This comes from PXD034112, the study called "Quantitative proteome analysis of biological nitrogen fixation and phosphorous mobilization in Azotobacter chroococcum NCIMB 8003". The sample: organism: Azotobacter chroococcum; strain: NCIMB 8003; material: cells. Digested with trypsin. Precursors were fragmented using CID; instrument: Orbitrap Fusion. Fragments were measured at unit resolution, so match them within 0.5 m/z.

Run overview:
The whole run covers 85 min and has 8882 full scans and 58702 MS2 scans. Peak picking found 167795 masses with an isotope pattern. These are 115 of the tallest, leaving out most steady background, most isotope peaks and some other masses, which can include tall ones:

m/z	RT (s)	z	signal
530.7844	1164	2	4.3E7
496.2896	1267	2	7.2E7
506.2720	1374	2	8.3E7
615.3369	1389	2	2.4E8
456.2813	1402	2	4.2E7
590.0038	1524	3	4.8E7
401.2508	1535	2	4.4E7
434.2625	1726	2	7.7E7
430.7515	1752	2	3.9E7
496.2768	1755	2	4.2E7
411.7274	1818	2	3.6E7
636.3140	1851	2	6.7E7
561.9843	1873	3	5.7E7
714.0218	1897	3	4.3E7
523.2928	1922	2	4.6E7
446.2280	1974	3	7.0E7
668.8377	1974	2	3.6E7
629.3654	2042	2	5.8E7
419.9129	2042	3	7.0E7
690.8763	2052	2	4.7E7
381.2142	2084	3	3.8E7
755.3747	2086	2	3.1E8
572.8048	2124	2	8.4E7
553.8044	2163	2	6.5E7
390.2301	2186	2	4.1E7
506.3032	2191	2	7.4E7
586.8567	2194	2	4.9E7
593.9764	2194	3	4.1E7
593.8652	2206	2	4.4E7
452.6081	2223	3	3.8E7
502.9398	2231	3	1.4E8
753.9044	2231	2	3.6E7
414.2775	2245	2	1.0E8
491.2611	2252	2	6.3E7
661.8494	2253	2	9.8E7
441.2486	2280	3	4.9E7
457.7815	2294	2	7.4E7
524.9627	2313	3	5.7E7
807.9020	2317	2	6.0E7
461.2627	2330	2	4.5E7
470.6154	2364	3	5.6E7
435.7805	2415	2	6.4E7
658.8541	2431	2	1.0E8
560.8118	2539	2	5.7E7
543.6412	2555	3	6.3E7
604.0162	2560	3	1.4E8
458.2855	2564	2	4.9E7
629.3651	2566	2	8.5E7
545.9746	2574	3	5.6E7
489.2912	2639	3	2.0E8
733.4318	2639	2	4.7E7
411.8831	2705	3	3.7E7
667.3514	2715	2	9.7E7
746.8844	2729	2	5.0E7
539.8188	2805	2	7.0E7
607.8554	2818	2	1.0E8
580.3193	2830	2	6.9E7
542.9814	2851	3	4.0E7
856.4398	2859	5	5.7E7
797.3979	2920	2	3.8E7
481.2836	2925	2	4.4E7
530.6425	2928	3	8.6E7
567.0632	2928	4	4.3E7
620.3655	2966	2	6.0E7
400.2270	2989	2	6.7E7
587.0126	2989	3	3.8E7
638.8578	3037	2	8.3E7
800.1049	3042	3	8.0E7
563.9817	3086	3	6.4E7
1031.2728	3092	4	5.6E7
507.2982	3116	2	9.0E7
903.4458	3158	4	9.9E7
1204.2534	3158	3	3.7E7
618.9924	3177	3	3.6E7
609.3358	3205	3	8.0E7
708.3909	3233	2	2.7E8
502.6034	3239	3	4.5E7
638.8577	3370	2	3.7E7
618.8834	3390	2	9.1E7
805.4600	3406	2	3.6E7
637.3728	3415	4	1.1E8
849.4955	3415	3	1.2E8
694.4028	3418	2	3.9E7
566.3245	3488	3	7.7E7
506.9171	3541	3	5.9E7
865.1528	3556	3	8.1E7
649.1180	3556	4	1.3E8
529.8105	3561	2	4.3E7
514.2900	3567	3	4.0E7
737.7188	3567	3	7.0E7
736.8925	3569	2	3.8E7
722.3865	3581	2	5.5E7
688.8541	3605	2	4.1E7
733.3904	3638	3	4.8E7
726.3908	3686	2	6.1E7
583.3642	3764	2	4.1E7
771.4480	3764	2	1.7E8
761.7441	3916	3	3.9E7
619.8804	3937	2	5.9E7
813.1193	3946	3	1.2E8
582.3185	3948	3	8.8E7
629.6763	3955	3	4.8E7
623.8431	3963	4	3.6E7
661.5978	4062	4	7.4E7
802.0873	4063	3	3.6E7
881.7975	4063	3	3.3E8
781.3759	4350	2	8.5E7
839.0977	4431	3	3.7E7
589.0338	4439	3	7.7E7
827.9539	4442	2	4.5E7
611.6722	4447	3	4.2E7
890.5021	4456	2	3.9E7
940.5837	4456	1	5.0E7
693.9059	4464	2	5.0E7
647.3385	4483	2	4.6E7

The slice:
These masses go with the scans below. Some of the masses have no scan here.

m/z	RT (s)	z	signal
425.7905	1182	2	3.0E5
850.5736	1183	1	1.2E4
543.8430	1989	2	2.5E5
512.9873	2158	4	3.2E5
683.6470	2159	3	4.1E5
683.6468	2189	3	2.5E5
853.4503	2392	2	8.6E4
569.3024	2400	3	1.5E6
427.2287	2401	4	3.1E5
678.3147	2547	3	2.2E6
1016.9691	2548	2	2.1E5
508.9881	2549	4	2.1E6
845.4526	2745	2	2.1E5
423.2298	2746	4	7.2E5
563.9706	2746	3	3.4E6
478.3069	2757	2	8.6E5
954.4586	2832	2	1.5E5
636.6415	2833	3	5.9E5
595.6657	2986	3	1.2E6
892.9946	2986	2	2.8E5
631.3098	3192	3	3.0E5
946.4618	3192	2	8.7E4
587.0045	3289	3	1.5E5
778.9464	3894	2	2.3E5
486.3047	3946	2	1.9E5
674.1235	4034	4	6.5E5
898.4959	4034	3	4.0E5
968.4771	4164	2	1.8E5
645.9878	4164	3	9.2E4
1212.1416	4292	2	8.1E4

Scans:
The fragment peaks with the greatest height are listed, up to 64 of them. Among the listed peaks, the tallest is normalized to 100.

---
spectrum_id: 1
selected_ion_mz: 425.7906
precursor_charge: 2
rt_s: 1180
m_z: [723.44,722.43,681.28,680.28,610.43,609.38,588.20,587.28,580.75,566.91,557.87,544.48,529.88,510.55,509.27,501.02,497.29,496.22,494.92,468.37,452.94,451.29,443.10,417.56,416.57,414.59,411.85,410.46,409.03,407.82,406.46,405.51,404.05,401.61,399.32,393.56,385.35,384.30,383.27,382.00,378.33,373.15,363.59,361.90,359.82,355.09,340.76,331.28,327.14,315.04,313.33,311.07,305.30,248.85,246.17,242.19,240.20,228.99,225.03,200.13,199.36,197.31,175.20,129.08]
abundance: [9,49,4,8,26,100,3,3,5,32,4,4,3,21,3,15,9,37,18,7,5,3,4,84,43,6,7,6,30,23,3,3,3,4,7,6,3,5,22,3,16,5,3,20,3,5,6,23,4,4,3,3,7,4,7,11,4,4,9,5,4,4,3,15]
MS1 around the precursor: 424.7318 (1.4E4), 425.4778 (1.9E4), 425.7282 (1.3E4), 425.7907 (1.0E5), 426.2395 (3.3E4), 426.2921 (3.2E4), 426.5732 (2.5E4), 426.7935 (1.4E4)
Peak assignments:
175.20 y(1) +R
246.17 y(2) +A
383.27 y(3) +H
496.22 y(4) +L
609.38 y(5) +I
722.43 y(6) +I
361.90 y(6)^2+
242.19 b(2) +KI
468.37 b(4) +IL
225.03 b(2)-17
451.29 b(4)-17
416.57 parent-18^2+
384.30 y(3) isotope
497.29 y(4) isotope
610.43 y(5) isotope
723.44 y(6) isotope
First choice: KIILHAR
Confidence: very high, 99%
Also possible: none

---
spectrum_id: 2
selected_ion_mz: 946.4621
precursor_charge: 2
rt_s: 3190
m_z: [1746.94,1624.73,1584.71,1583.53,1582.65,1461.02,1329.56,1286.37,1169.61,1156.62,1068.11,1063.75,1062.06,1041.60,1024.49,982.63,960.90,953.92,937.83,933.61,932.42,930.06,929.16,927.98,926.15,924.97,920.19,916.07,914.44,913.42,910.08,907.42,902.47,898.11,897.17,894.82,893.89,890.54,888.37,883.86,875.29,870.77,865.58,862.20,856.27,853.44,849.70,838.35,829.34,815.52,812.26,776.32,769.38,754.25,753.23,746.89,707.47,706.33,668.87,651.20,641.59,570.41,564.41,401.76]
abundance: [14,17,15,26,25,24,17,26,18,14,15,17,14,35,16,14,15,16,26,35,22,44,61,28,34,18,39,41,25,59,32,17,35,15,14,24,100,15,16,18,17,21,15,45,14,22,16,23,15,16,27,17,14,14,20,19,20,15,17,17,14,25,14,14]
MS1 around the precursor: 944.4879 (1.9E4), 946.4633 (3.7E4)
Peak assignments:
570.41 y(4)
1041.60 y(8)
1156.62 y(9) +D
812.26 y(13)^2+
564.41 b(5)
1582.65 b(14)
1024.49 y(8)-17
937.83 parent-18^2+
1583.53 b(14) isotope
First choice: AVVYMGDDERGEFIYK
Confidence: high, 90%
Also possible: none

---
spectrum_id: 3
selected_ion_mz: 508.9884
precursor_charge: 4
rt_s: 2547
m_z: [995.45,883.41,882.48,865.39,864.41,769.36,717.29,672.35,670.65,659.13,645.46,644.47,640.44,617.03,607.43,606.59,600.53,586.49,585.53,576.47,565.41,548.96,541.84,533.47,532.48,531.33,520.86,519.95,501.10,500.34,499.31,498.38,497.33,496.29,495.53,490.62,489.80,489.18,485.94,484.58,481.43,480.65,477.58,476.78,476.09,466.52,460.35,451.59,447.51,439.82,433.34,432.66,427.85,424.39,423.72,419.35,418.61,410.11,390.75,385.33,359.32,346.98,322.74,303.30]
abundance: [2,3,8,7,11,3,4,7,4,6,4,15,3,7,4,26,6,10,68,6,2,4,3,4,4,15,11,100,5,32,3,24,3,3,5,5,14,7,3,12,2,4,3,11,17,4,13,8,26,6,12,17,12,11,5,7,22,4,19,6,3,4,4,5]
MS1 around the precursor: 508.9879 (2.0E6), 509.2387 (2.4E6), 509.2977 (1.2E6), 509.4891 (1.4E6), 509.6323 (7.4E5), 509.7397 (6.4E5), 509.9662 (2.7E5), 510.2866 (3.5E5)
Peak assignments:
565.41 y(4)
476.09 y(8)^2+
519.95 y(9)^2+ +S
585.53 y(10)^2+ +M
390.75 y(10)^3+
606.59 y(15)^3+
717.29 b(6)
864.41 b(7) +F
432.66 b(7)^2+
995.45 b(8) +M
498.38 b(8)^2+
541.84 b(9)^2+ +S
865.39 b(7) isotope
First choice: DTDRDNFMSGEEAVKYR
Confidence: very high, 99%
Also possible: none

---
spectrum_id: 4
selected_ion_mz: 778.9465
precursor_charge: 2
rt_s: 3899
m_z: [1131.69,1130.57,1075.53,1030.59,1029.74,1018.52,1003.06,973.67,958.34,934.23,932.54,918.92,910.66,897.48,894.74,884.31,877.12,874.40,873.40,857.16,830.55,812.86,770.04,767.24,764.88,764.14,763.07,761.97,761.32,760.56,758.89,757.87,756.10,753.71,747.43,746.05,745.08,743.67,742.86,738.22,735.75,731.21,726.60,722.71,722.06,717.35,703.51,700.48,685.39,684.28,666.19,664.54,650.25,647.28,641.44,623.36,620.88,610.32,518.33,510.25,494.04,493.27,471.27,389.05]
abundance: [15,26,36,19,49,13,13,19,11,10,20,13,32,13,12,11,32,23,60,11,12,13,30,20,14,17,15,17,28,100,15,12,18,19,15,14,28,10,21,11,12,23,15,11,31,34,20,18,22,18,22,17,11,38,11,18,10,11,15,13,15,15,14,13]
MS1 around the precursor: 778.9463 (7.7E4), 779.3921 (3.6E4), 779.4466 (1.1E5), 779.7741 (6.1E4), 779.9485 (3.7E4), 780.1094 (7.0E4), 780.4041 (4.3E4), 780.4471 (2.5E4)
Peak assignments:
389.05 y(3) +ITR
518.33 y(4) +E
647.28 y(5) +E
760.56 y(6) +L
873.40 y(7) +L
1029.74 y(9) +GV
1130.57 y(10) +T
684.28 b(7)
910.66 b(9) +LL
510.25 b(5)-18
770.04 parent-18^2+
874.40 y(7) isotope
1030.59 y(9) isotope
1131.69 y(10) isotope
First choice: LGQQTGVLLEEITR
Confidence: very high, 99%
Also possible: none

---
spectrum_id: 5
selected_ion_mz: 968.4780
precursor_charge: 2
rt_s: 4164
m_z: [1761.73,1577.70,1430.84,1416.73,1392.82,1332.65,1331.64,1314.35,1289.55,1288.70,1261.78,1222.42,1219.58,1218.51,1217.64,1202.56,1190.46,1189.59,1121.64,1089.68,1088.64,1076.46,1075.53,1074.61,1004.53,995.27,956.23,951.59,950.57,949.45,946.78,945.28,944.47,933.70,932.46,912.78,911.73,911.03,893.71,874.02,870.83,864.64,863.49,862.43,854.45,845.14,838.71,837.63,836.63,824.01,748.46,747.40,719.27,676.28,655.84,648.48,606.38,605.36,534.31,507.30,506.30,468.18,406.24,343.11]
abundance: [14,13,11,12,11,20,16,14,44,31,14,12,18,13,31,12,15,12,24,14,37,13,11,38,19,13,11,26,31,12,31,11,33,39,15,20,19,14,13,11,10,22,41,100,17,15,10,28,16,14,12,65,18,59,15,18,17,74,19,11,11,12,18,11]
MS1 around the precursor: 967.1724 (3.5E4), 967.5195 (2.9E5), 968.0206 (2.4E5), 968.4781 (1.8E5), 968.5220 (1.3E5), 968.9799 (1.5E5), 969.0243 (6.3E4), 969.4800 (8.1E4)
Peak assignments:
406.24 y(3) +AC(+57.02)R
534.31 y(4) +Q
605.36 y(5) +A
676.28 y(6) +A
747.40 y(7) +A
862.43 y(8) +D
1088.64 y(10) +LL
1217.64 y(11) +E
1288.70 y(12) +A
1416.73 y(13) +Q
648.48 b(6)
719.27 b(7) +A
1074.61 b(10) +ELL
1189.59 b(11) +D
1331.64 b(13) +AA
1761.73 b(17)
944.47 b(9)-17
606.38 y(5) isotope
748.46 y(7) isotope
863.49 y(8) isotope
945.28 b(9)-17 isotope
1075.53 b(10) isotope
1089.68 y(10) isotope
1218.51 y(11) isotope
First choice: LGADYQAELLDAAAQAC(+57.02)R
Confidence: very high, 99%
Also possible: none

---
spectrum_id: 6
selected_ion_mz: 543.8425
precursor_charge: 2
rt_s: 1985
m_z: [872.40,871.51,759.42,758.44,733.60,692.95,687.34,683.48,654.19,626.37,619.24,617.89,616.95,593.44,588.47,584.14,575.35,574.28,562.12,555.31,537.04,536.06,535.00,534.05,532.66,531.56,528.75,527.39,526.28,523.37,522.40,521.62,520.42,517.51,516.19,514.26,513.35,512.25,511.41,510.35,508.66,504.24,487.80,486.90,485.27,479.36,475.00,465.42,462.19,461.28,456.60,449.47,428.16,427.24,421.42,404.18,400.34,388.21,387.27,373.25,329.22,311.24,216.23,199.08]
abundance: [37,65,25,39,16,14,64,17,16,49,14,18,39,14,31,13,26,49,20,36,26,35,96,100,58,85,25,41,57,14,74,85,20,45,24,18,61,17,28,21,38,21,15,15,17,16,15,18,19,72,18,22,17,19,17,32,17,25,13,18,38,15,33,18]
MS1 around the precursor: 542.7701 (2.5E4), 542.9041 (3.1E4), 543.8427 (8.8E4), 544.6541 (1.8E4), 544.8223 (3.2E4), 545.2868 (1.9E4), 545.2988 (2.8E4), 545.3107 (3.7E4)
Peak assignments:
404.18 y(4)
461.28 y(5) +G
574.28 y(6) +I
687.34 y(7) +I
758.44 y(8) +A
871.51 y(9) +I
216.23 b(2) +SK
329.22 b(3) +I
400.34 b(4) +A
513.35 b(5) +I
626.37 b(6) +I
683.48 b(7) +G
199.08 b(2)-17
311.24 b(3)-18
462.19 y(5) isotope
514.26 b(5) isotope
759.42 y(8) isotope
872.40 y(9) isotope
First choice: SKIAIIGATGR
Confidence: very high, 99%
Also possible: none

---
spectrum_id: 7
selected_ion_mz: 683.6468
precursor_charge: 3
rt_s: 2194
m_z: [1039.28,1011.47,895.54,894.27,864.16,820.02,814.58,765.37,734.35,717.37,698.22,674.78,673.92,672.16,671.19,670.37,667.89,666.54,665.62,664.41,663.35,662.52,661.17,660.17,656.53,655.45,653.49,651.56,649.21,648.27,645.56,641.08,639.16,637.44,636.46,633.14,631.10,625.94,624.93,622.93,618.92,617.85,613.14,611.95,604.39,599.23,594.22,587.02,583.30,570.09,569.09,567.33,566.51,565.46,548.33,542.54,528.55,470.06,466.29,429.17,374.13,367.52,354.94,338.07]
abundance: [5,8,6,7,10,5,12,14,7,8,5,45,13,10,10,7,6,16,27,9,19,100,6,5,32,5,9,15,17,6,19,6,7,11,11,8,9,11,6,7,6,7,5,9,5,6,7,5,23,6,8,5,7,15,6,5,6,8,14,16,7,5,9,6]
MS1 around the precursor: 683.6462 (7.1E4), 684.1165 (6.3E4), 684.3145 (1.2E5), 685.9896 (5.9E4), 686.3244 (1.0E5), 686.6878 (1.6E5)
Against scan 3, this peptide measures about 15.99 Da heavier. Shared peaks include scan 3's b(6) and y(4). Moved by the same mass, divided by the ion's charge: that scan's b(8) to 1011.47, y(15)^3+ to 611.95.
Peak assignments:
338.07 y(2) +YR
466.29 y(3) +K
565.46 y(4) +V
636.46 y(5) +A
765.37 y(6) +E
611.95 y(15)^3+
645.56 y(16)^3+ +T
717.37 b(6)
1011.47 b(8) +FM(+15.99)
625.94 b(16)^3+
548.33 y(4)-17
566.51 y(4) isotope
First choice: DTDRDNFM(+15.99)SGEEAVKYR
Confidence: very high, 99%
Also possible: none

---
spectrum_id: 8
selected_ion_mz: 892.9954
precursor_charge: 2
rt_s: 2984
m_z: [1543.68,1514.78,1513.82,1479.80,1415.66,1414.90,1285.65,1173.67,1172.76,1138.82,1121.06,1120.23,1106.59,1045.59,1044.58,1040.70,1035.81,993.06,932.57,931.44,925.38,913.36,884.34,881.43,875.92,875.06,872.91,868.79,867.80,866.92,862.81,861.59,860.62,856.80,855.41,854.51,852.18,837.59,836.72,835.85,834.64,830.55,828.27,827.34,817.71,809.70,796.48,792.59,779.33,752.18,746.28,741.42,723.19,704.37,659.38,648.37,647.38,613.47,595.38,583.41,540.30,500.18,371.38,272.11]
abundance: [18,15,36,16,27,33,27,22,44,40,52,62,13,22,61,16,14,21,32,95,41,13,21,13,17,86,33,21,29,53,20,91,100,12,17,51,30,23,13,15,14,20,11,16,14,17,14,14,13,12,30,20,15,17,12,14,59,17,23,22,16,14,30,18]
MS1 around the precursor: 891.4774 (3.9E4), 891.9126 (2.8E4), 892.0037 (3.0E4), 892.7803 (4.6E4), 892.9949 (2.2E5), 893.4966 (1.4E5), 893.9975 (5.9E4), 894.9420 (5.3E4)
Peak assignments:
272.11 y(2) +PR
647.38 y(5) +M(+15.99)EV
746.28 y(6) +V
860.62 y(7) +N
931.44 y(8) +A
1044.58 y(9) +L
1172.76 y(10) +Q
1414.90 y(12) +EL
1543.68 y(13) +E
613.47 b(5)
741.42 b(6) +Q
854.51 b(7) +L
925.38 b(8) +A
1138.82 b(10) +NV
1513.82 b(13) +M(+15.99)EV
595.38 b(5)-18
837.59 b(7)-17
371.38 y(3) or b(3)
500.18 y(4) or b(4)
1285.65 y(11) or b(11)
884.34 parent-18^2+
648.37 y(5) isotope
855.41 b(7) isotope
932.57 y(8) isotope
1045.59 y(9) isotope
1173.67 y(10) isotope
1514.78 b(13) isotope
First choice: LKEELQLANVM(+15.99)EVPR
Confidence: very high, 99%
Also possible: none

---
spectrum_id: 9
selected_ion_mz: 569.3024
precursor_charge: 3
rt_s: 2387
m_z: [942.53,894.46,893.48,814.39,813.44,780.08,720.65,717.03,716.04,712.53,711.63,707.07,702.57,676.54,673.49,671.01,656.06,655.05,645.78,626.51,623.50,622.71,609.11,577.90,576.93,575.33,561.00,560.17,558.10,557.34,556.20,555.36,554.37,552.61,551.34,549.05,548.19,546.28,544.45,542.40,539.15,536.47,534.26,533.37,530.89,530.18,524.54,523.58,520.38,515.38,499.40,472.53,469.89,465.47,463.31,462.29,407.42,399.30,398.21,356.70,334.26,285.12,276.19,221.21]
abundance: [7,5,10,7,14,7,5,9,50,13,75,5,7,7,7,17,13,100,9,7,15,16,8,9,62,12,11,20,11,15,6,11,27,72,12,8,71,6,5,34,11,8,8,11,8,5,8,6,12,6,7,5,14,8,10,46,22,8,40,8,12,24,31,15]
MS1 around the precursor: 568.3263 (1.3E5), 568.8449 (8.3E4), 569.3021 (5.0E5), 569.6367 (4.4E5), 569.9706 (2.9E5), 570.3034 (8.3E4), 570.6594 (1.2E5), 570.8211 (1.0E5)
Peak assignments:
276.19 y(2) +TR
462.29 y(4) +GE
575.33 y(5) +I
356.70 y(6)^2+ +H
813.44 y(7) +T
407.42 y(7)^2+
942.53 y(8) +E
576.93 y(10)^2+ +PL
626.51 y(11)^2+ +V
655.05 y(12)^2+ +G
711.63 y(13)^2+ +I
780.08 y(14)^2+ +H
285.12 b(2) +M(+15.99)H
398.21 b(3) +I
554.37 b(5) +GV
893.48 b(8) +PLE
622.71 b(11)^2+ +THI
716.04 b(13)^2+ +GE
702.57 y(13)-18^2+
707.07 b(13)-18^2+
557.34 y(5)-18 or b(10)-18^2+
399.30 b(3) isotope
463.31 y(4) isotope
555.36 b(5) isotope
814.39 y(7) isotope
894.46 b(8) isotope
First choice: M(+15.99)HIGVPLETHIGETR
Confidence: very high, 99%
Also possible: none

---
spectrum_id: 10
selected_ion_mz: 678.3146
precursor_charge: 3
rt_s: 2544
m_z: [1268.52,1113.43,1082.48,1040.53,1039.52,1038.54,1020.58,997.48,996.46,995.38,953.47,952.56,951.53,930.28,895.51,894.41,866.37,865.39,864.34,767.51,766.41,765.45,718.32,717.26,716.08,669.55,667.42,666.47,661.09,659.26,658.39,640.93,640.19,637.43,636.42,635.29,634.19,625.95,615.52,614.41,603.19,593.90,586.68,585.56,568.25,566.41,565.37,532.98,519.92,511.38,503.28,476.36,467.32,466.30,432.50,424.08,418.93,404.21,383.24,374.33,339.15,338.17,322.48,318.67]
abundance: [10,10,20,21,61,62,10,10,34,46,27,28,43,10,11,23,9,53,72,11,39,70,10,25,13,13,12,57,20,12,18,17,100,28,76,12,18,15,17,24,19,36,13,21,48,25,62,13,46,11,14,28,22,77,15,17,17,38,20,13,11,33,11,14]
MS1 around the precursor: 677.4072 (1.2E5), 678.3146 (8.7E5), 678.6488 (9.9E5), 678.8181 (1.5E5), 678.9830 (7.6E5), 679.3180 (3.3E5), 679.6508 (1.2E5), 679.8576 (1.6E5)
The same neutral mass as scan 3, at another charge and at about the same time. Recurring here: that scan's b(6), b(7), b(8), y(4), y(8)^2+, y(9)^2+ and y(10)^2+.
Peak assignments:
338.17 y(2) +YR
466.30 y(3) +K
565.37 y(4) +V
636.42 y(5) +A
318.67 y(5)^2+
765.45 y(6) +E
383.24 y(6)^2+
894.41 y(7) +E
951.53 y(8) +G
476.36 y(8)^2+
1038.54 y(9) +S
519.92 y(9)^2+
585.56 y(10)^2+ +M
716.08 y(12)^2+ +NF
568.25 y(14)^3+ +RD
640.19 y(16)^3+ +TD
603.19 b(5)
717.26 b(6) +N
864.34 b(7) +F
995.38 b(8) +M
1082.48 b(9) +S
1268.52 b(11) +GE
532.98 b(9)-18^2+
625.95 b(11)-18^2+
467.32 y(3) isotope
566.41 y(4) isotope
637.43 y(5) isotope
718.32 b(6) isotope
766.41 y(6) isotope
895.51 y(7) isotope
952.56 y(8) isotope
996.46 b(8) isotope
First choice: DTDRDNFMSGEEAVKYR
Confidence: very high, 99%
Also possible: none

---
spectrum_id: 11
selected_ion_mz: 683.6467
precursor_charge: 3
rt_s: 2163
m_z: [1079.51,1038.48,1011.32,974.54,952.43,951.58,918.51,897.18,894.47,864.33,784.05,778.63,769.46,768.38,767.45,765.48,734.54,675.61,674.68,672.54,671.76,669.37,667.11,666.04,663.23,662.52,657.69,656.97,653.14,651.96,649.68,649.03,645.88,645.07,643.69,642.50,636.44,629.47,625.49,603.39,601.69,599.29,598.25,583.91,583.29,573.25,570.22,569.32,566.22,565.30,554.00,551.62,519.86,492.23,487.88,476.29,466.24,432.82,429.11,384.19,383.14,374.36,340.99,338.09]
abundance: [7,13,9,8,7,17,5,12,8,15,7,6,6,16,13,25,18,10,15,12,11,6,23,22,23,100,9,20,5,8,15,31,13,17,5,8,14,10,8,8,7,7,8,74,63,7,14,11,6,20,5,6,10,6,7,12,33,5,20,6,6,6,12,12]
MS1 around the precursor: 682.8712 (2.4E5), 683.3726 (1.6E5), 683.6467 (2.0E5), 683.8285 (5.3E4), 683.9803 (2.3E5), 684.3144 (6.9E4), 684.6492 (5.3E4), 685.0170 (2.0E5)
The same precursor as scan 7. Shared peaks include scan 7's b(8), y(2), y(3), y(4), y(5) and y(6).
Peak assignments:
338.09 y(2) +YR
466.24 y(3) +K
565.30 y(4) +V
636.44 y(5) +A
765.48 y(6) +E
894.47 y(7) +E
951.58 y(8) +G
476.29 y(8)^2+
1038.48 y(9) +S
519.86 y(9)^2+
667.11 y(11)^2+ +FM(+15.99)
864.33 b(7)
432.82 b(7)^2+
1011.32 b(8) +M(+15.99)
569.32 b(10)-18^2+
566.22 y(4) isotope
952.43 y(8) isotope
First choice: DTDRDNFM(+15.99)SGEEAVKYR
Confidence: very high, 99%
Also possible: none

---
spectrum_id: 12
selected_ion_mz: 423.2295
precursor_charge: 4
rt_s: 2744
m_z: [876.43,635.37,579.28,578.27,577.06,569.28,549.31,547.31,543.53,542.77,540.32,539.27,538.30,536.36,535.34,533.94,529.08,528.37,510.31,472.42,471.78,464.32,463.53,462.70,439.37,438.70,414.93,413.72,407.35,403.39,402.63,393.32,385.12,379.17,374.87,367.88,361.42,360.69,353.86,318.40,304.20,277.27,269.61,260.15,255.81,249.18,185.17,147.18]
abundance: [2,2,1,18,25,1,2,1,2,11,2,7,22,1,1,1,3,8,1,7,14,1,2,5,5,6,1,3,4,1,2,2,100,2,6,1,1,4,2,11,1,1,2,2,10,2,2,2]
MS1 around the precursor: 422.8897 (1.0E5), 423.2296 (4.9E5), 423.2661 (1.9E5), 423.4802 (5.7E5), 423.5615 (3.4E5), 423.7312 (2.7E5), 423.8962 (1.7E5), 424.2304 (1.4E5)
Compared with scan 9, the neutral mass is about 16.00 Da lighter. Recurring here: scan 9's y(7)^2+ and y(10)^2+. Shifted by that mass: that scan's b(5) to 538.30.
Peak assignments:
407.35 y(7)^2+
471.78 y(8)^2+ +E
528.37 y(9)^2+ +L
577.06 y(10)^2+ +P
385.12 y(10)^3+
538.30 b(5)
318.40 b(6)^2+ +P
374.87 b(7)^2+ +L
539.27 b(5) isotope
First choice: MHIGVPLETHIGETR
Confidence: very high, 99%
Also possible: none

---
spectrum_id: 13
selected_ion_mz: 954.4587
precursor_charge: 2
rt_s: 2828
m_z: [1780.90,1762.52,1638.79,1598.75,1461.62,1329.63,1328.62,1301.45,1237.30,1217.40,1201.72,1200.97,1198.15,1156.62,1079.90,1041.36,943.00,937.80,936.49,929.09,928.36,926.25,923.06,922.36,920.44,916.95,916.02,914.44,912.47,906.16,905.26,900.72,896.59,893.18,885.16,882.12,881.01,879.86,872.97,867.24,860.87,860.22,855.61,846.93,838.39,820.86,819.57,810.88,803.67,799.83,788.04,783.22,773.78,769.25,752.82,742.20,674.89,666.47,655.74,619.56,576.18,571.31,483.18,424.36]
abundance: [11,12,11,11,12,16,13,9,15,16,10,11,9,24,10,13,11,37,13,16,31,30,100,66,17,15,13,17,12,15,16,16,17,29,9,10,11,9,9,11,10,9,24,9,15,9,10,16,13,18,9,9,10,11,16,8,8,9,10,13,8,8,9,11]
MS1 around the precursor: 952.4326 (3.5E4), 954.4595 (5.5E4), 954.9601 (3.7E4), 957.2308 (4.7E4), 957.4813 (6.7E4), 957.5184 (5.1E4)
Compared with scan 2, this peptide measures about 15.99 Da heavier. Shared peaks include that scan's y(8) and y(9). Shifted by that mass: that scan's b(14) to 1598.75.
Peak assignments:
912.47 y(7)
1041.36 y(8) +E
1156.62 y(9) +D
1328.62 y(11) +GD
1638.79 y(13) +YM(+15.99)
867.24 b(8)
1598.75 b(14)
First choice: AVVYM(+15.99)GDDERGEFIYK
Confidence: high, 90%
Also possible: none

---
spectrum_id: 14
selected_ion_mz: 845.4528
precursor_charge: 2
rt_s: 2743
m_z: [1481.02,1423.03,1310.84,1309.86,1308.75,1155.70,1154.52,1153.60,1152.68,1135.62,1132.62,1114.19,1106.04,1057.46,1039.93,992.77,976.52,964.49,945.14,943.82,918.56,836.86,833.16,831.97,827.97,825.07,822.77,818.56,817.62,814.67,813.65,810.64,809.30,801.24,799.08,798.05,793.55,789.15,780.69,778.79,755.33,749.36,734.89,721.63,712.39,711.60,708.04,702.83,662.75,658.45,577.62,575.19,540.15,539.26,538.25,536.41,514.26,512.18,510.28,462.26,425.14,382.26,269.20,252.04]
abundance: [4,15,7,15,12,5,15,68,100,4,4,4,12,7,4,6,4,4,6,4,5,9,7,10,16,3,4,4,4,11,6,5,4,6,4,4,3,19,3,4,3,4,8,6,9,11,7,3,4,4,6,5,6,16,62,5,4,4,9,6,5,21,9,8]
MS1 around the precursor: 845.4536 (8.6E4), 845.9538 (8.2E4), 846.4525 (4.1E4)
Compared with scan 9, this peptide measures about 15.99 Da lighter. Shared peaks include scan 9's y(4) and y(13)^2+. Shifted by that mass: that scan's b(2) to 269.20, b(3) to 382.26, b(5) to 538.25.
Peak assignments:
462.26 y(4)
712.39 y(6) +HI
1152.68 y(10)
1308.75 y(12) +GV
711.60 y(13)^2+ +I
269.20 b(2) +MH
382.26 b(3) +I
538.25 b(5) +GV
1135.62 y(10)-17
510.28 a(5)
539.26 b(5) isotope
1153.60 y(10) isotope
First choice: MHIGVPLETHIGETR
Confidence: very high, 99%
Also possible: none

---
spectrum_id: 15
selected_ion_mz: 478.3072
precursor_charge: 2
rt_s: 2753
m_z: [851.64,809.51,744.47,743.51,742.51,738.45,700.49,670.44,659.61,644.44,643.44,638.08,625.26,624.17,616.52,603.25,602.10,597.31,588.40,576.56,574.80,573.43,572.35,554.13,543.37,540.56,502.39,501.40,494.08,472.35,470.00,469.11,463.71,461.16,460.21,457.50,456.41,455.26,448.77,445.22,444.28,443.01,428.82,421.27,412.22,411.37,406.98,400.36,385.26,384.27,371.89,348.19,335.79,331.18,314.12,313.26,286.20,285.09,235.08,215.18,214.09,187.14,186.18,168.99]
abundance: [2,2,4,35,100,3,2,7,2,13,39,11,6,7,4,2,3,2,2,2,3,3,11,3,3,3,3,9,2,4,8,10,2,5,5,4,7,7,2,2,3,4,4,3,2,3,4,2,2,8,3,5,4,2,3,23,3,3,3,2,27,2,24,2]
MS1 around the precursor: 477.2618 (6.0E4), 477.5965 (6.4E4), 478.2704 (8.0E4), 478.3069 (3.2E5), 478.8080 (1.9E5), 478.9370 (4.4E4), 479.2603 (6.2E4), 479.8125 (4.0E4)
Peak assignments:
331.18 y(3) +LAK
444.28 y(4) +L
501.40 y(5) +G
572.35 y(6) +A
643.44 y(7) +A
742.51 y(8) +V
214.09 b(2) +NV
384.27 b(4) +VA
455.26 b(5) +A
738.45 b(8) +GLL
809.51 b(9) +A
186.18 a(2)
313.26 b(3) or y(3)-18
469.11 parent-18^2+
385.26 b(4) isotope
502.39 y(5) isotope
573.43 y(6) isotope
644.44 y(7) isotope
743.51 y(8) isotope
First choice: NVVAAGLLAK
Confidence: very high, 99%
Also possible: none

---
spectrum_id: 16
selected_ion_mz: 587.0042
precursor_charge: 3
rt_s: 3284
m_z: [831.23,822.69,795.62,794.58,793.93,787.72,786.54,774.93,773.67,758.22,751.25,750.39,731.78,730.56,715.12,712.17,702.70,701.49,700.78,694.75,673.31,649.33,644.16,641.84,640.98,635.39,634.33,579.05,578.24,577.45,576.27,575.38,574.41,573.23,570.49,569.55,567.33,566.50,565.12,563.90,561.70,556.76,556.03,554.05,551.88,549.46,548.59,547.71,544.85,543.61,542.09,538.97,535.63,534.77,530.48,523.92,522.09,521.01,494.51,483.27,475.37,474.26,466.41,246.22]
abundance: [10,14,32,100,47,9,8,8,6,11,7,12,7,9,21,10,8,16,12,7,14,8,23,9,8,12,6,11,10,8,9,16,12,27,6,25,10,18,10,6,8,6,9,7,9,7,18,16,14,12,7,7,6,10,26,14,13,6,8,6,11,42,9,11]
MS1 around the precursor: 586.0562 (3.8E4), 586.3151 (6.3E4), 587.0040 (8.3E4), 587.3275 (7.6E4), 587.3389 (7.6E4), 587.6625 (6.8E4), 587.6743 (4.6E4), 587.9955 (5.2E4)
Peak assignments:
673.31 y(7)
786.54 y(8) +L
715.12 y(13)^2+
793.93 y(15)^2+ +SA
634.33 b(6)
750.39 y(14)^2+ or b(15)^2+
First choice: TASAFRPELLSPAGTLK
Confidence: moderate, 65%
Also possible: none

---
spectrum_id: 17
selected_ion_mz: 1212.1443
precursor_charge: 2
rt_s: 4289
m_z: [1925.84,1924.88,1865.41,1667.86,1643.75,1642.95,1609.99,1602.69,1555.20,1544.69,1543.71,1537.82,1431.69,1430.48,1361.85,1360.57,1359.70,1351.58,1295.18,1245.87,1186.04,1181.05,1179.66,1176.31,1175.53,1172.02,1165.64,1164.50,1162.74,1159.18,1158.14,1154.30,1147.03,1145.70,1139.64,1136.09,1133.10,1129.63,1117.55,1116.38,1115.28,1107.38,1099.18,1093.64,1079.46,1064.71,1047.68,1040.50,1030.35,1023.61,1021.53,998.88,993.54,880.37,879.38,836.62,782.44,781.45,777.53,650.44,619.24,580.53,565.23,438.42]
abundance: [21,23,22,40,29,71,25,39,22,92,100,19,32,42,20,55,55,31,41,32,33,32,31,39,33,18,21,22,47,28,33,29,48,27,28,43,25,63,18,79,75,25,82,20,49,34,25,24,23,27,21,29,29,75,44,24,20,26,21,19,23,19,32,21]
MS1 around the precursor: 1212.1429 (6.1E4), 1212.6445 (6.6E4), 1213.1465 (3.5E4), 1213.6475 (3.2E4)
Peak assignments:
619.24 y(6)
1115.28 y(11)
1359.70 y(13) +DE
1430.48 y(14) +A
1543.71 y(15) +I
1642.95 y(16) +V
781.45 b(8)
880.37 b(9) +V
993.54 b(10) +I
1064.71 b(11) +A
1179.66 b(12) +D
650.44 b(7)-18
1360.57 y(13) isotope
1544.69 y(15) isotope
1643.75 y(16) isotope
First choice: ALVTDPALVIADEPTANLDSGNAR
Confidence: high, 90%
Also possible: none

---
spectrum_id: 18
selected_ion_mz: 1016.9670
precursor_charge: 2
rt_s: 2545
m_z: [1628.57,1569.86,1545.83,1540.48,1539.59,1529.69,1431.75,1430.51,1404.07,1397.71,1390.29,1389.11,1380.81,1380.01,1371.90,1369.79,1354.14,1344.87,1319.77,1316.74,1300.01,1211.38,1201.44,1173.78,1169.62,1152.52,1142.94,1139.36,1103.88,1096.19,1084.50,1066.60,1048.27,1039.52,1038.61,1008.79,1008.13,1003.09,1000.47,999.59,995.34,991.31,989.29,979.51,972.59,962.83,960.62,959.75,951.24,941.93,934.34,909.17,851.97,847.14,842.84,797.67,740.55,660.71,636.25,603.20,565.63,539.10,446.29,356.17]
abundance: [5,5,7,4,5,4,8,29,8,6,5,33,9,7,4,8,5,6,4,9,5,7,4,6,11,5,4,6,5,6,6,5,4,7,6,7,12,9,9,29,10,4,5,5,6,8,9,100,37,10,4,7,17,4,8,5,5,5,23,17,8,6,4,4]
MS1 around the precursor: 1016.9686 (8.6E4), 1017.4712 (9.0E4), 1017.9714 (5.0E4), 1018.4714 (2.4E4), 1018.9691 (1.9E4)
Same neutral mass as scan 10, in a different charge state and at about the same time. The peaks in common include that scan's b(5), b(8), y(5), y(8) and y(9).
Peak assignments:
636.25 y(5)
951.24 y(8) +GEE
1038.61 y(9) +S
1169.62 y(10) +M
1316.74 y(11) +F
1430.51 y(12) +N
1545.83 y(13) +D
959.75 y(16)^2+ +TDR
603.20 b(5)
995.34 b(8) +NFM
1139.36 b(10) +SG
934.34 y(8)-17
1152.52 y(10)-17
847.14 b(7)-17
1539.59 a(14)
1008.13 parent-18^2+
First choice: DTDRDNFMSGEEAVKYR
Confidence: very high, 99%
Also possible: none

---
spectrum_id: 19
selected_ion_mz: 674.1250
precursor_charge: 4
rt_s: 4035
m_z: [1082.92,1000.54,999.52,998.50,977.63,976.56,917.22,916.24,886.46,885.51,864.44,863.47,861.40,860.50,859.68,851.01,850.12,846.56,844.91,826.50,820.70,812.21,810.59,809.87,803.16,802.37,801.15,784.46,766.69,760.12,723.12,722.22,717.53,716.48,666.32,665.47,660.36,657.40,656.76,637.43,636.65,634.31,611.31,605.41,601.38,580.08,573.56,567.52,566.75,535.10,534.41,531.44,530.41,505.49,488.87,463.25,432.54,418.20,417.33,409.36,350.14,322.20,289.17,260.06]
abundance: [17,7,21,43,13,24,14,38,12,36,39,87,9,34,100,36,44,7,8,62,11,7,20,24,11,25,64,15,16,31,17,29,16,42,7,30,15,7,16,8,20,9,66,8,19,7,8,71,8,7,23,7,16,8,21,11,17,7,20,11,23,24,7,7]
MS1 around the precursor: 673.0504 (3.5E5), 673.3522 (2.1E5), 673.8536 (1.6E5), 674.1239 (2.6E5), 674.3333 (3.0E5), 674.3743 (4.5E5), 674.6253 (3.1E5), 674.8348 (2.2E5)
Peak assignments:
289.17 y(3) +AAK
417.33 y(4) +Q
530.41 y(5) +L
601.38 y(6) +A
716.48 y(7) +D
863.47 y(8) +F
432.54 y(8)^2+
976.56 y(9) +I
488.87 y(9)^2+
766.69 b(15)^2+
809.87 b(16)^2+ +S
859.68 b(17)^2+ +V
573.56 b(17)^3+
916.24 b(18)^2+ +I
611.31 b(18)^3+
1082.92 b(21)^2+ +FDA
760.12 b(22)^3+ +L
826.50 b(24)^3+ +QA
850.12 b(25)^3+ +A
846.56 y(8)-17
463.25 b(4)-18
801.15 b(16)-18^2+
665.47 a(6)
418.20 y(4) isotope
531.44 y(5) isotope
717.53 y(7) isotope
864.44 y(8) isotope
977.63 y(9) isotope
First choice: NRIPVIAQHTGADSASVIFDALQAAK
Confidence: very high, 99%
Also possible: none

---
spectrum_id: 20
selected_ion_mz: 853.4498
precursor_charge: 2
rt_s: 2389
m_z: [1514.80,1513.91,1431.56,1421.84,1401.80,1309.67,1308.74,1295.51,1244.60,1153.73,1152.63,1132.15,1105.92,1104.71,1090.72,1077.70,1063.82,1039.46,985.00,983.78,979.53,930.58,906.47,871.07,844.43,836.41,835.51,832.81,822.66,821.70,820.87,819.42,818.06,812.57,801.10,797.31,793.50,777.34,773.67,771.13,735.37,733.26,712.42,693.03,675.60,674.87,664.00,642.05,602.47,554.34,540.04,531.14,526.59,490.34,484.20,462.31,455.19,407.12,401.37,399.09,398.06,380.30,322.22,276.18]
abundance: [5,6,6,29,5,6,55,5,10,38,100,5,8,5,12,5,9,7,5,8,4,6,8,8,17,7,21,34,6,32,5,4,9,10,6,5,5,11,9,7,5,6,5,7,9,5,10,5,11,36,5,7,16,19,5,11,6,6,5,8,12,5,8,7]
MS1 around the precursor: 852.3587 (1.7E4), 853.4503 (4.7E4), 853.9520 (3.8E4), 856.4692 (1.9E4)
The same neutral mass as scan 9, at another charge and at about the same time. The peaks in common include that scan's b(5), y(2) and y(4).
Peak assignments:
276.18 y(2) +TR
462.31 y(4) +GE
712.42 y(6) +HI
1152.63 y(10)
1308.74 y(12) +GV
1421.84 y(13) +I
455.19 b(4)
554.34 b(5) +V
1244.60 b(11)
380.30 b(3)-18
1513.91 b(14)-18
398.06 b(3) or y(7)-18^2+
844.43 parent-18^2+
1153.73 y(10) isotope
1309.67 y(12) isotope
First choice: M(+15.99)HIGVPLETHIGETR
Confidence: very high, 99%
Also possible: none

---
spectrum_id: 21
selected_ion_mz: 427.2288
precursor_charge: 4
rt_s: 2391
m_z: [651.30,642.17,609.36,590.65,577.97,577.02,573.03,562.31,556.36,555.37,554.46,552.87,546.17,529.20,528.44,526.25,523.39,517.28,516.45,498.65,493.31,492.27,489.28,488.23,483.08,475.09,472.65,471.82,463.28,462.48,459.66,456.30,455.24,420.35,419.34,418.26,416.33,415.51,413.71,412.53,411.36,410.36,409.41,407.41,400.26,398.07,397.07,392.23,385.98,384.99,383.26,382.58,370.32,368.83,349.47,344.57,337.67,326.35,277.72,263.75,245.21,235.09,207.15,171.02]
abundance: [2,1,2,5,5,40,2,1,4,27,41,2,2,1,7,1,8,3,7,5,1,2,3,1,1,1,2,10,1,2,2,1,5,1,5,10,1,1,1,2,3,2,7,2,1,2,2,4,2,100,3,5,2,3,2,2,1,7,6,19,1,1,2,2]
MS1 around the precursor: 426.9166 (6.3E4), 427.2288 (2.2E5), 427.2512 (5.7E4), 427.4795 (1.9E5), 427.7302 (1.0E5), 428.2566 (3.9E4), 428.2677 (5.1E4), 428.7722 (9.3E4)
Same neutral mass as scan 9, in a different charge state and at about the same time. The peaks in common include that scan's b(5), y(7)^2+ and y(10)^2+.
Peak assignments:
407.41 y(7)^2+
471.82 y(8)^2+ +E
528.44 y(9)^2+ +L
577.02 y(10)^2+ +P
384.99 y(10)^3+
418.26 y(11)^3+ +V
455.24 b(4)
554.46 b(5) +V
456.30 b(4) isotope
First choice: M(+15.99)HIGVPLETHIGETR
Confidence: very high, 99%
Also possible: none

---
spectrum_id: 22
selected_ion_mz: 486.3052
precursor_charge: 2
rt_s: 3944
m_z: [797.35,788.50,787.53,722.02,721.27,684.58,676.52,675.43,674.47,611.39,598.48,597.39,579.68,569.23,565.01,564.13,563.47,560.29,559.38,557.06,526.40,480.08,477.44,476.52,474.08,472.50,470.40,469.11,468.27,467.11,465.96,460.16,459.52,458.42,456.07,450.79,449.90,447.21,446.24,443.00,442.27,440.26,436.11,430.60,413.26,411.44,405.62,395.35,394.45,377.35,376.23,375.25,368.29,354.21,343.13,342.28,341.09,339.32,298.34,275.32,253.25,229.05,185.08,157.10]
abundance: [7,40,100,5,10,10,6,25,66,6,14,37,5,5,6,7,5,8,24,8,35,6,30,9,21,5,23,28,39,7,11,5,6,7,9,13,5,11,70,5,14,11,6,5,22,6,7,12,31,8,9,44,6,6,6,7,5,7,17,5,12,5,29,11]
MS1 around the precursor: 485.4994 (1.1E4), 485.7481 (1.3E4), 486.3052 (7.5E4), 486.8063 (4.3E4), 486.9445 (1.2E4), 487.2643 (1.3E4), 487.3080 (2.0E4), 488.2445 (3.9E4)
Peak assignments:
375.25 y(3) +SIR
446.24 y(4) +A
559.38 y(5) +L
787.53 y(7) +DL
394.45 y(7)^2+
450.79 y(8)^2+ +L
185.08 b(2) +AL
413.26 b(4) +DL
526.40 b(5) +L
597.39 b(6) +A
797.35 b(8) +SI
157.10 a(2) or y(1)-18
477.44 parent-18^2+
376.23 y(3) isotope
447.21 y(4) isotope
560.29 y(5) isotope
598.48 b(6) isotope
788.50 y(7) isotope
First choice: ALDLLASIR
Confidence: high, 95%
Also possible: none

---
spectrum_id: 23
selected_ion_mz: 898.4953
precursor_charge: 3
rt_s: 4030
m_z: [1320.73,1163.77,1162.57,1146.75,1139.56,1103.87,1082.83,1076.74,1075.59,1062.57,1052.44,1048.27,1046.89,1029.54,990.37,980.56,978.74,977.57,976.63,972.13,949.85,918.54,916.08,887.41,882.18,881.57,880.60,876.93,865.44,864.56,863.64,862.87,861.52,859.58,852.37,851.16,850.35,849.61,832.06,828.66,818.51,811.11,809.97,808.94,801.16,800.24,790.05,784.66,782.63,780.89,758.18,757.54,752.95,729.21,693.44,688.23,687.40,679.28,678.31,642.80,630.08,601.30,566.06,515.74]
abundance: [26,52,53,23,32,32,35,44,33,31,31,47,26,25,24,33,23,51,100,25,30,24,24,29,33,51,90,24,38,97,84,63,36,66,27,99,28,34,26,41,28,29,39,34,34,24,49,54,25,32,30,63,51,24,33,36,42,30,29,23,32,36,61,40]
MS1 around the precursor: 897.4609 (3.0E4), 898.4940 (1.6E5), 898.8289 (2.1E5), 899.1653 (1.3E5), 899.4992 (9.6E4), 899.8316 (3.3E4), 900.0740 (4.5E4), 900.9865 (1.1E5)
Same neutral mass as scan 19, at another charge and at about the same time. Recurring here: scan 19's b(16)^2+, b(17)^2+, b(18)^2+, b(21)^2+, y(6), y(8) and y(9).
Peak assignments:
601.30 y(6)
863.64 y(8) +FD
976.63 y(9) +I
1075.59 y(10) +V
1162.57 y(11) +S
1320.73 y(13) +SA
782.63 y(16)^2+ +GAD
693.44 b(6)
1029.54 b(9) +AQH
566.06 b(10)^2+ +T
630.08 b(12)^2+ +GA
687.40 b(13)^2+ +D
809.97 b(16)^2+ +SAS
859.58 b(17)^2+ +V
916.08 b(18)^2+ +I
1082.83 b(21)^2+ +FDA
1139.56 b(22)^2+ +L
1146.75 y(23)-18^2+
977.57 y(9) isotope
First choice: NRIPVIAQHTGADSASVIFDALQAAK
Confidence: high, 90%
Also possible: none

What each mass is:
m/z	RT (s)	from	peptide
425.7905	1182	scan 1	KIILHAR
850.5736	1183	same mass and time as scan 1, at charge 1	KIILHAR
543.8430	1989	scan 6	SKIAIIGATGR
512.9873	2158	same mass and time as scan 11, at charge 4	DTDRDNFM(+15.99)SGEEAVKYR
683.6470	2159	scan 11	DTDRDNFM(+15.99)SGEEAVKYR
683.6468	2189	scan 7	DTDRDNFM(+15.99)SGEEAVKYR
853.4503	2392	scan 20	M(+15.99)HIGVPLETHIGETR
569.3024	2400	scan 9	M(+15.99)HIGVPLETHIGETR
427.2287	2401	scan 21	M(+15.99)HIGVPLETHIGETR
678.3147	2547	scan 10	DTDRDNFMSGEEAVKYR
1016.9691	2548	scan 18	DTDRDNFMSGEEAVKYR
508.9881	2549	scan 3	DTDRDNFMSGEEAVKYR
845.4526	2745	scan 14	MHIGVPLETHIGETR
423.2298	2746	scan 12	MHIGVPLETHIGETR
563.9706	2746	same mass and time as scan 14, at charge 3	MHIGVPLETHIGETR
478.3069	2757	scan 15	NVVAAGLLAK
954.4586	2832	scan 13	AVVYM(+15.99)GDDERGEFIYK
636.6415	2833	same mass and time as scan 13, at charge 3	AVVYM(+15.99)GDDERGEFIYK
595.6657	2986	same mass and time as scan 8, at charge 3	LKEELQLANVM(+15.99)EVPR
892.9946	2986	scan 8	LKEELQLANVM(+15.99)EVPR
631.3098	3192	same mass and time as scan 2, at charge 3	AVVYMGDDERGEFIYK
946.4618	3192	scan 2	AVVYMGDDERGEFIYK
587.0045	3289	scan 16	TASAFRPELLSPAGTLK (uncertain)
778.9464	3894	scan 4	LGQQTGVLLEEITR
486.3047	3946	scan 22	ALDLLASIR
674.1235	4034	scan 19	NRIPVIAQHTGADSASVIFDALQAAK
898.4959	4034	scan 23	NRIPVIAQHTGADSASVIFDALQAAK
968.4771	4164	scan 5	LGADYQAELLDAAAQAC(+57.02)R
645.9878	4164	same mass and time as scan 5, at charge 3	LGADYQAELLDAAAQAC(+57.02)R
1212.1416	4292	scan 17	ALVTDPALVIADEPTANLDSGNAR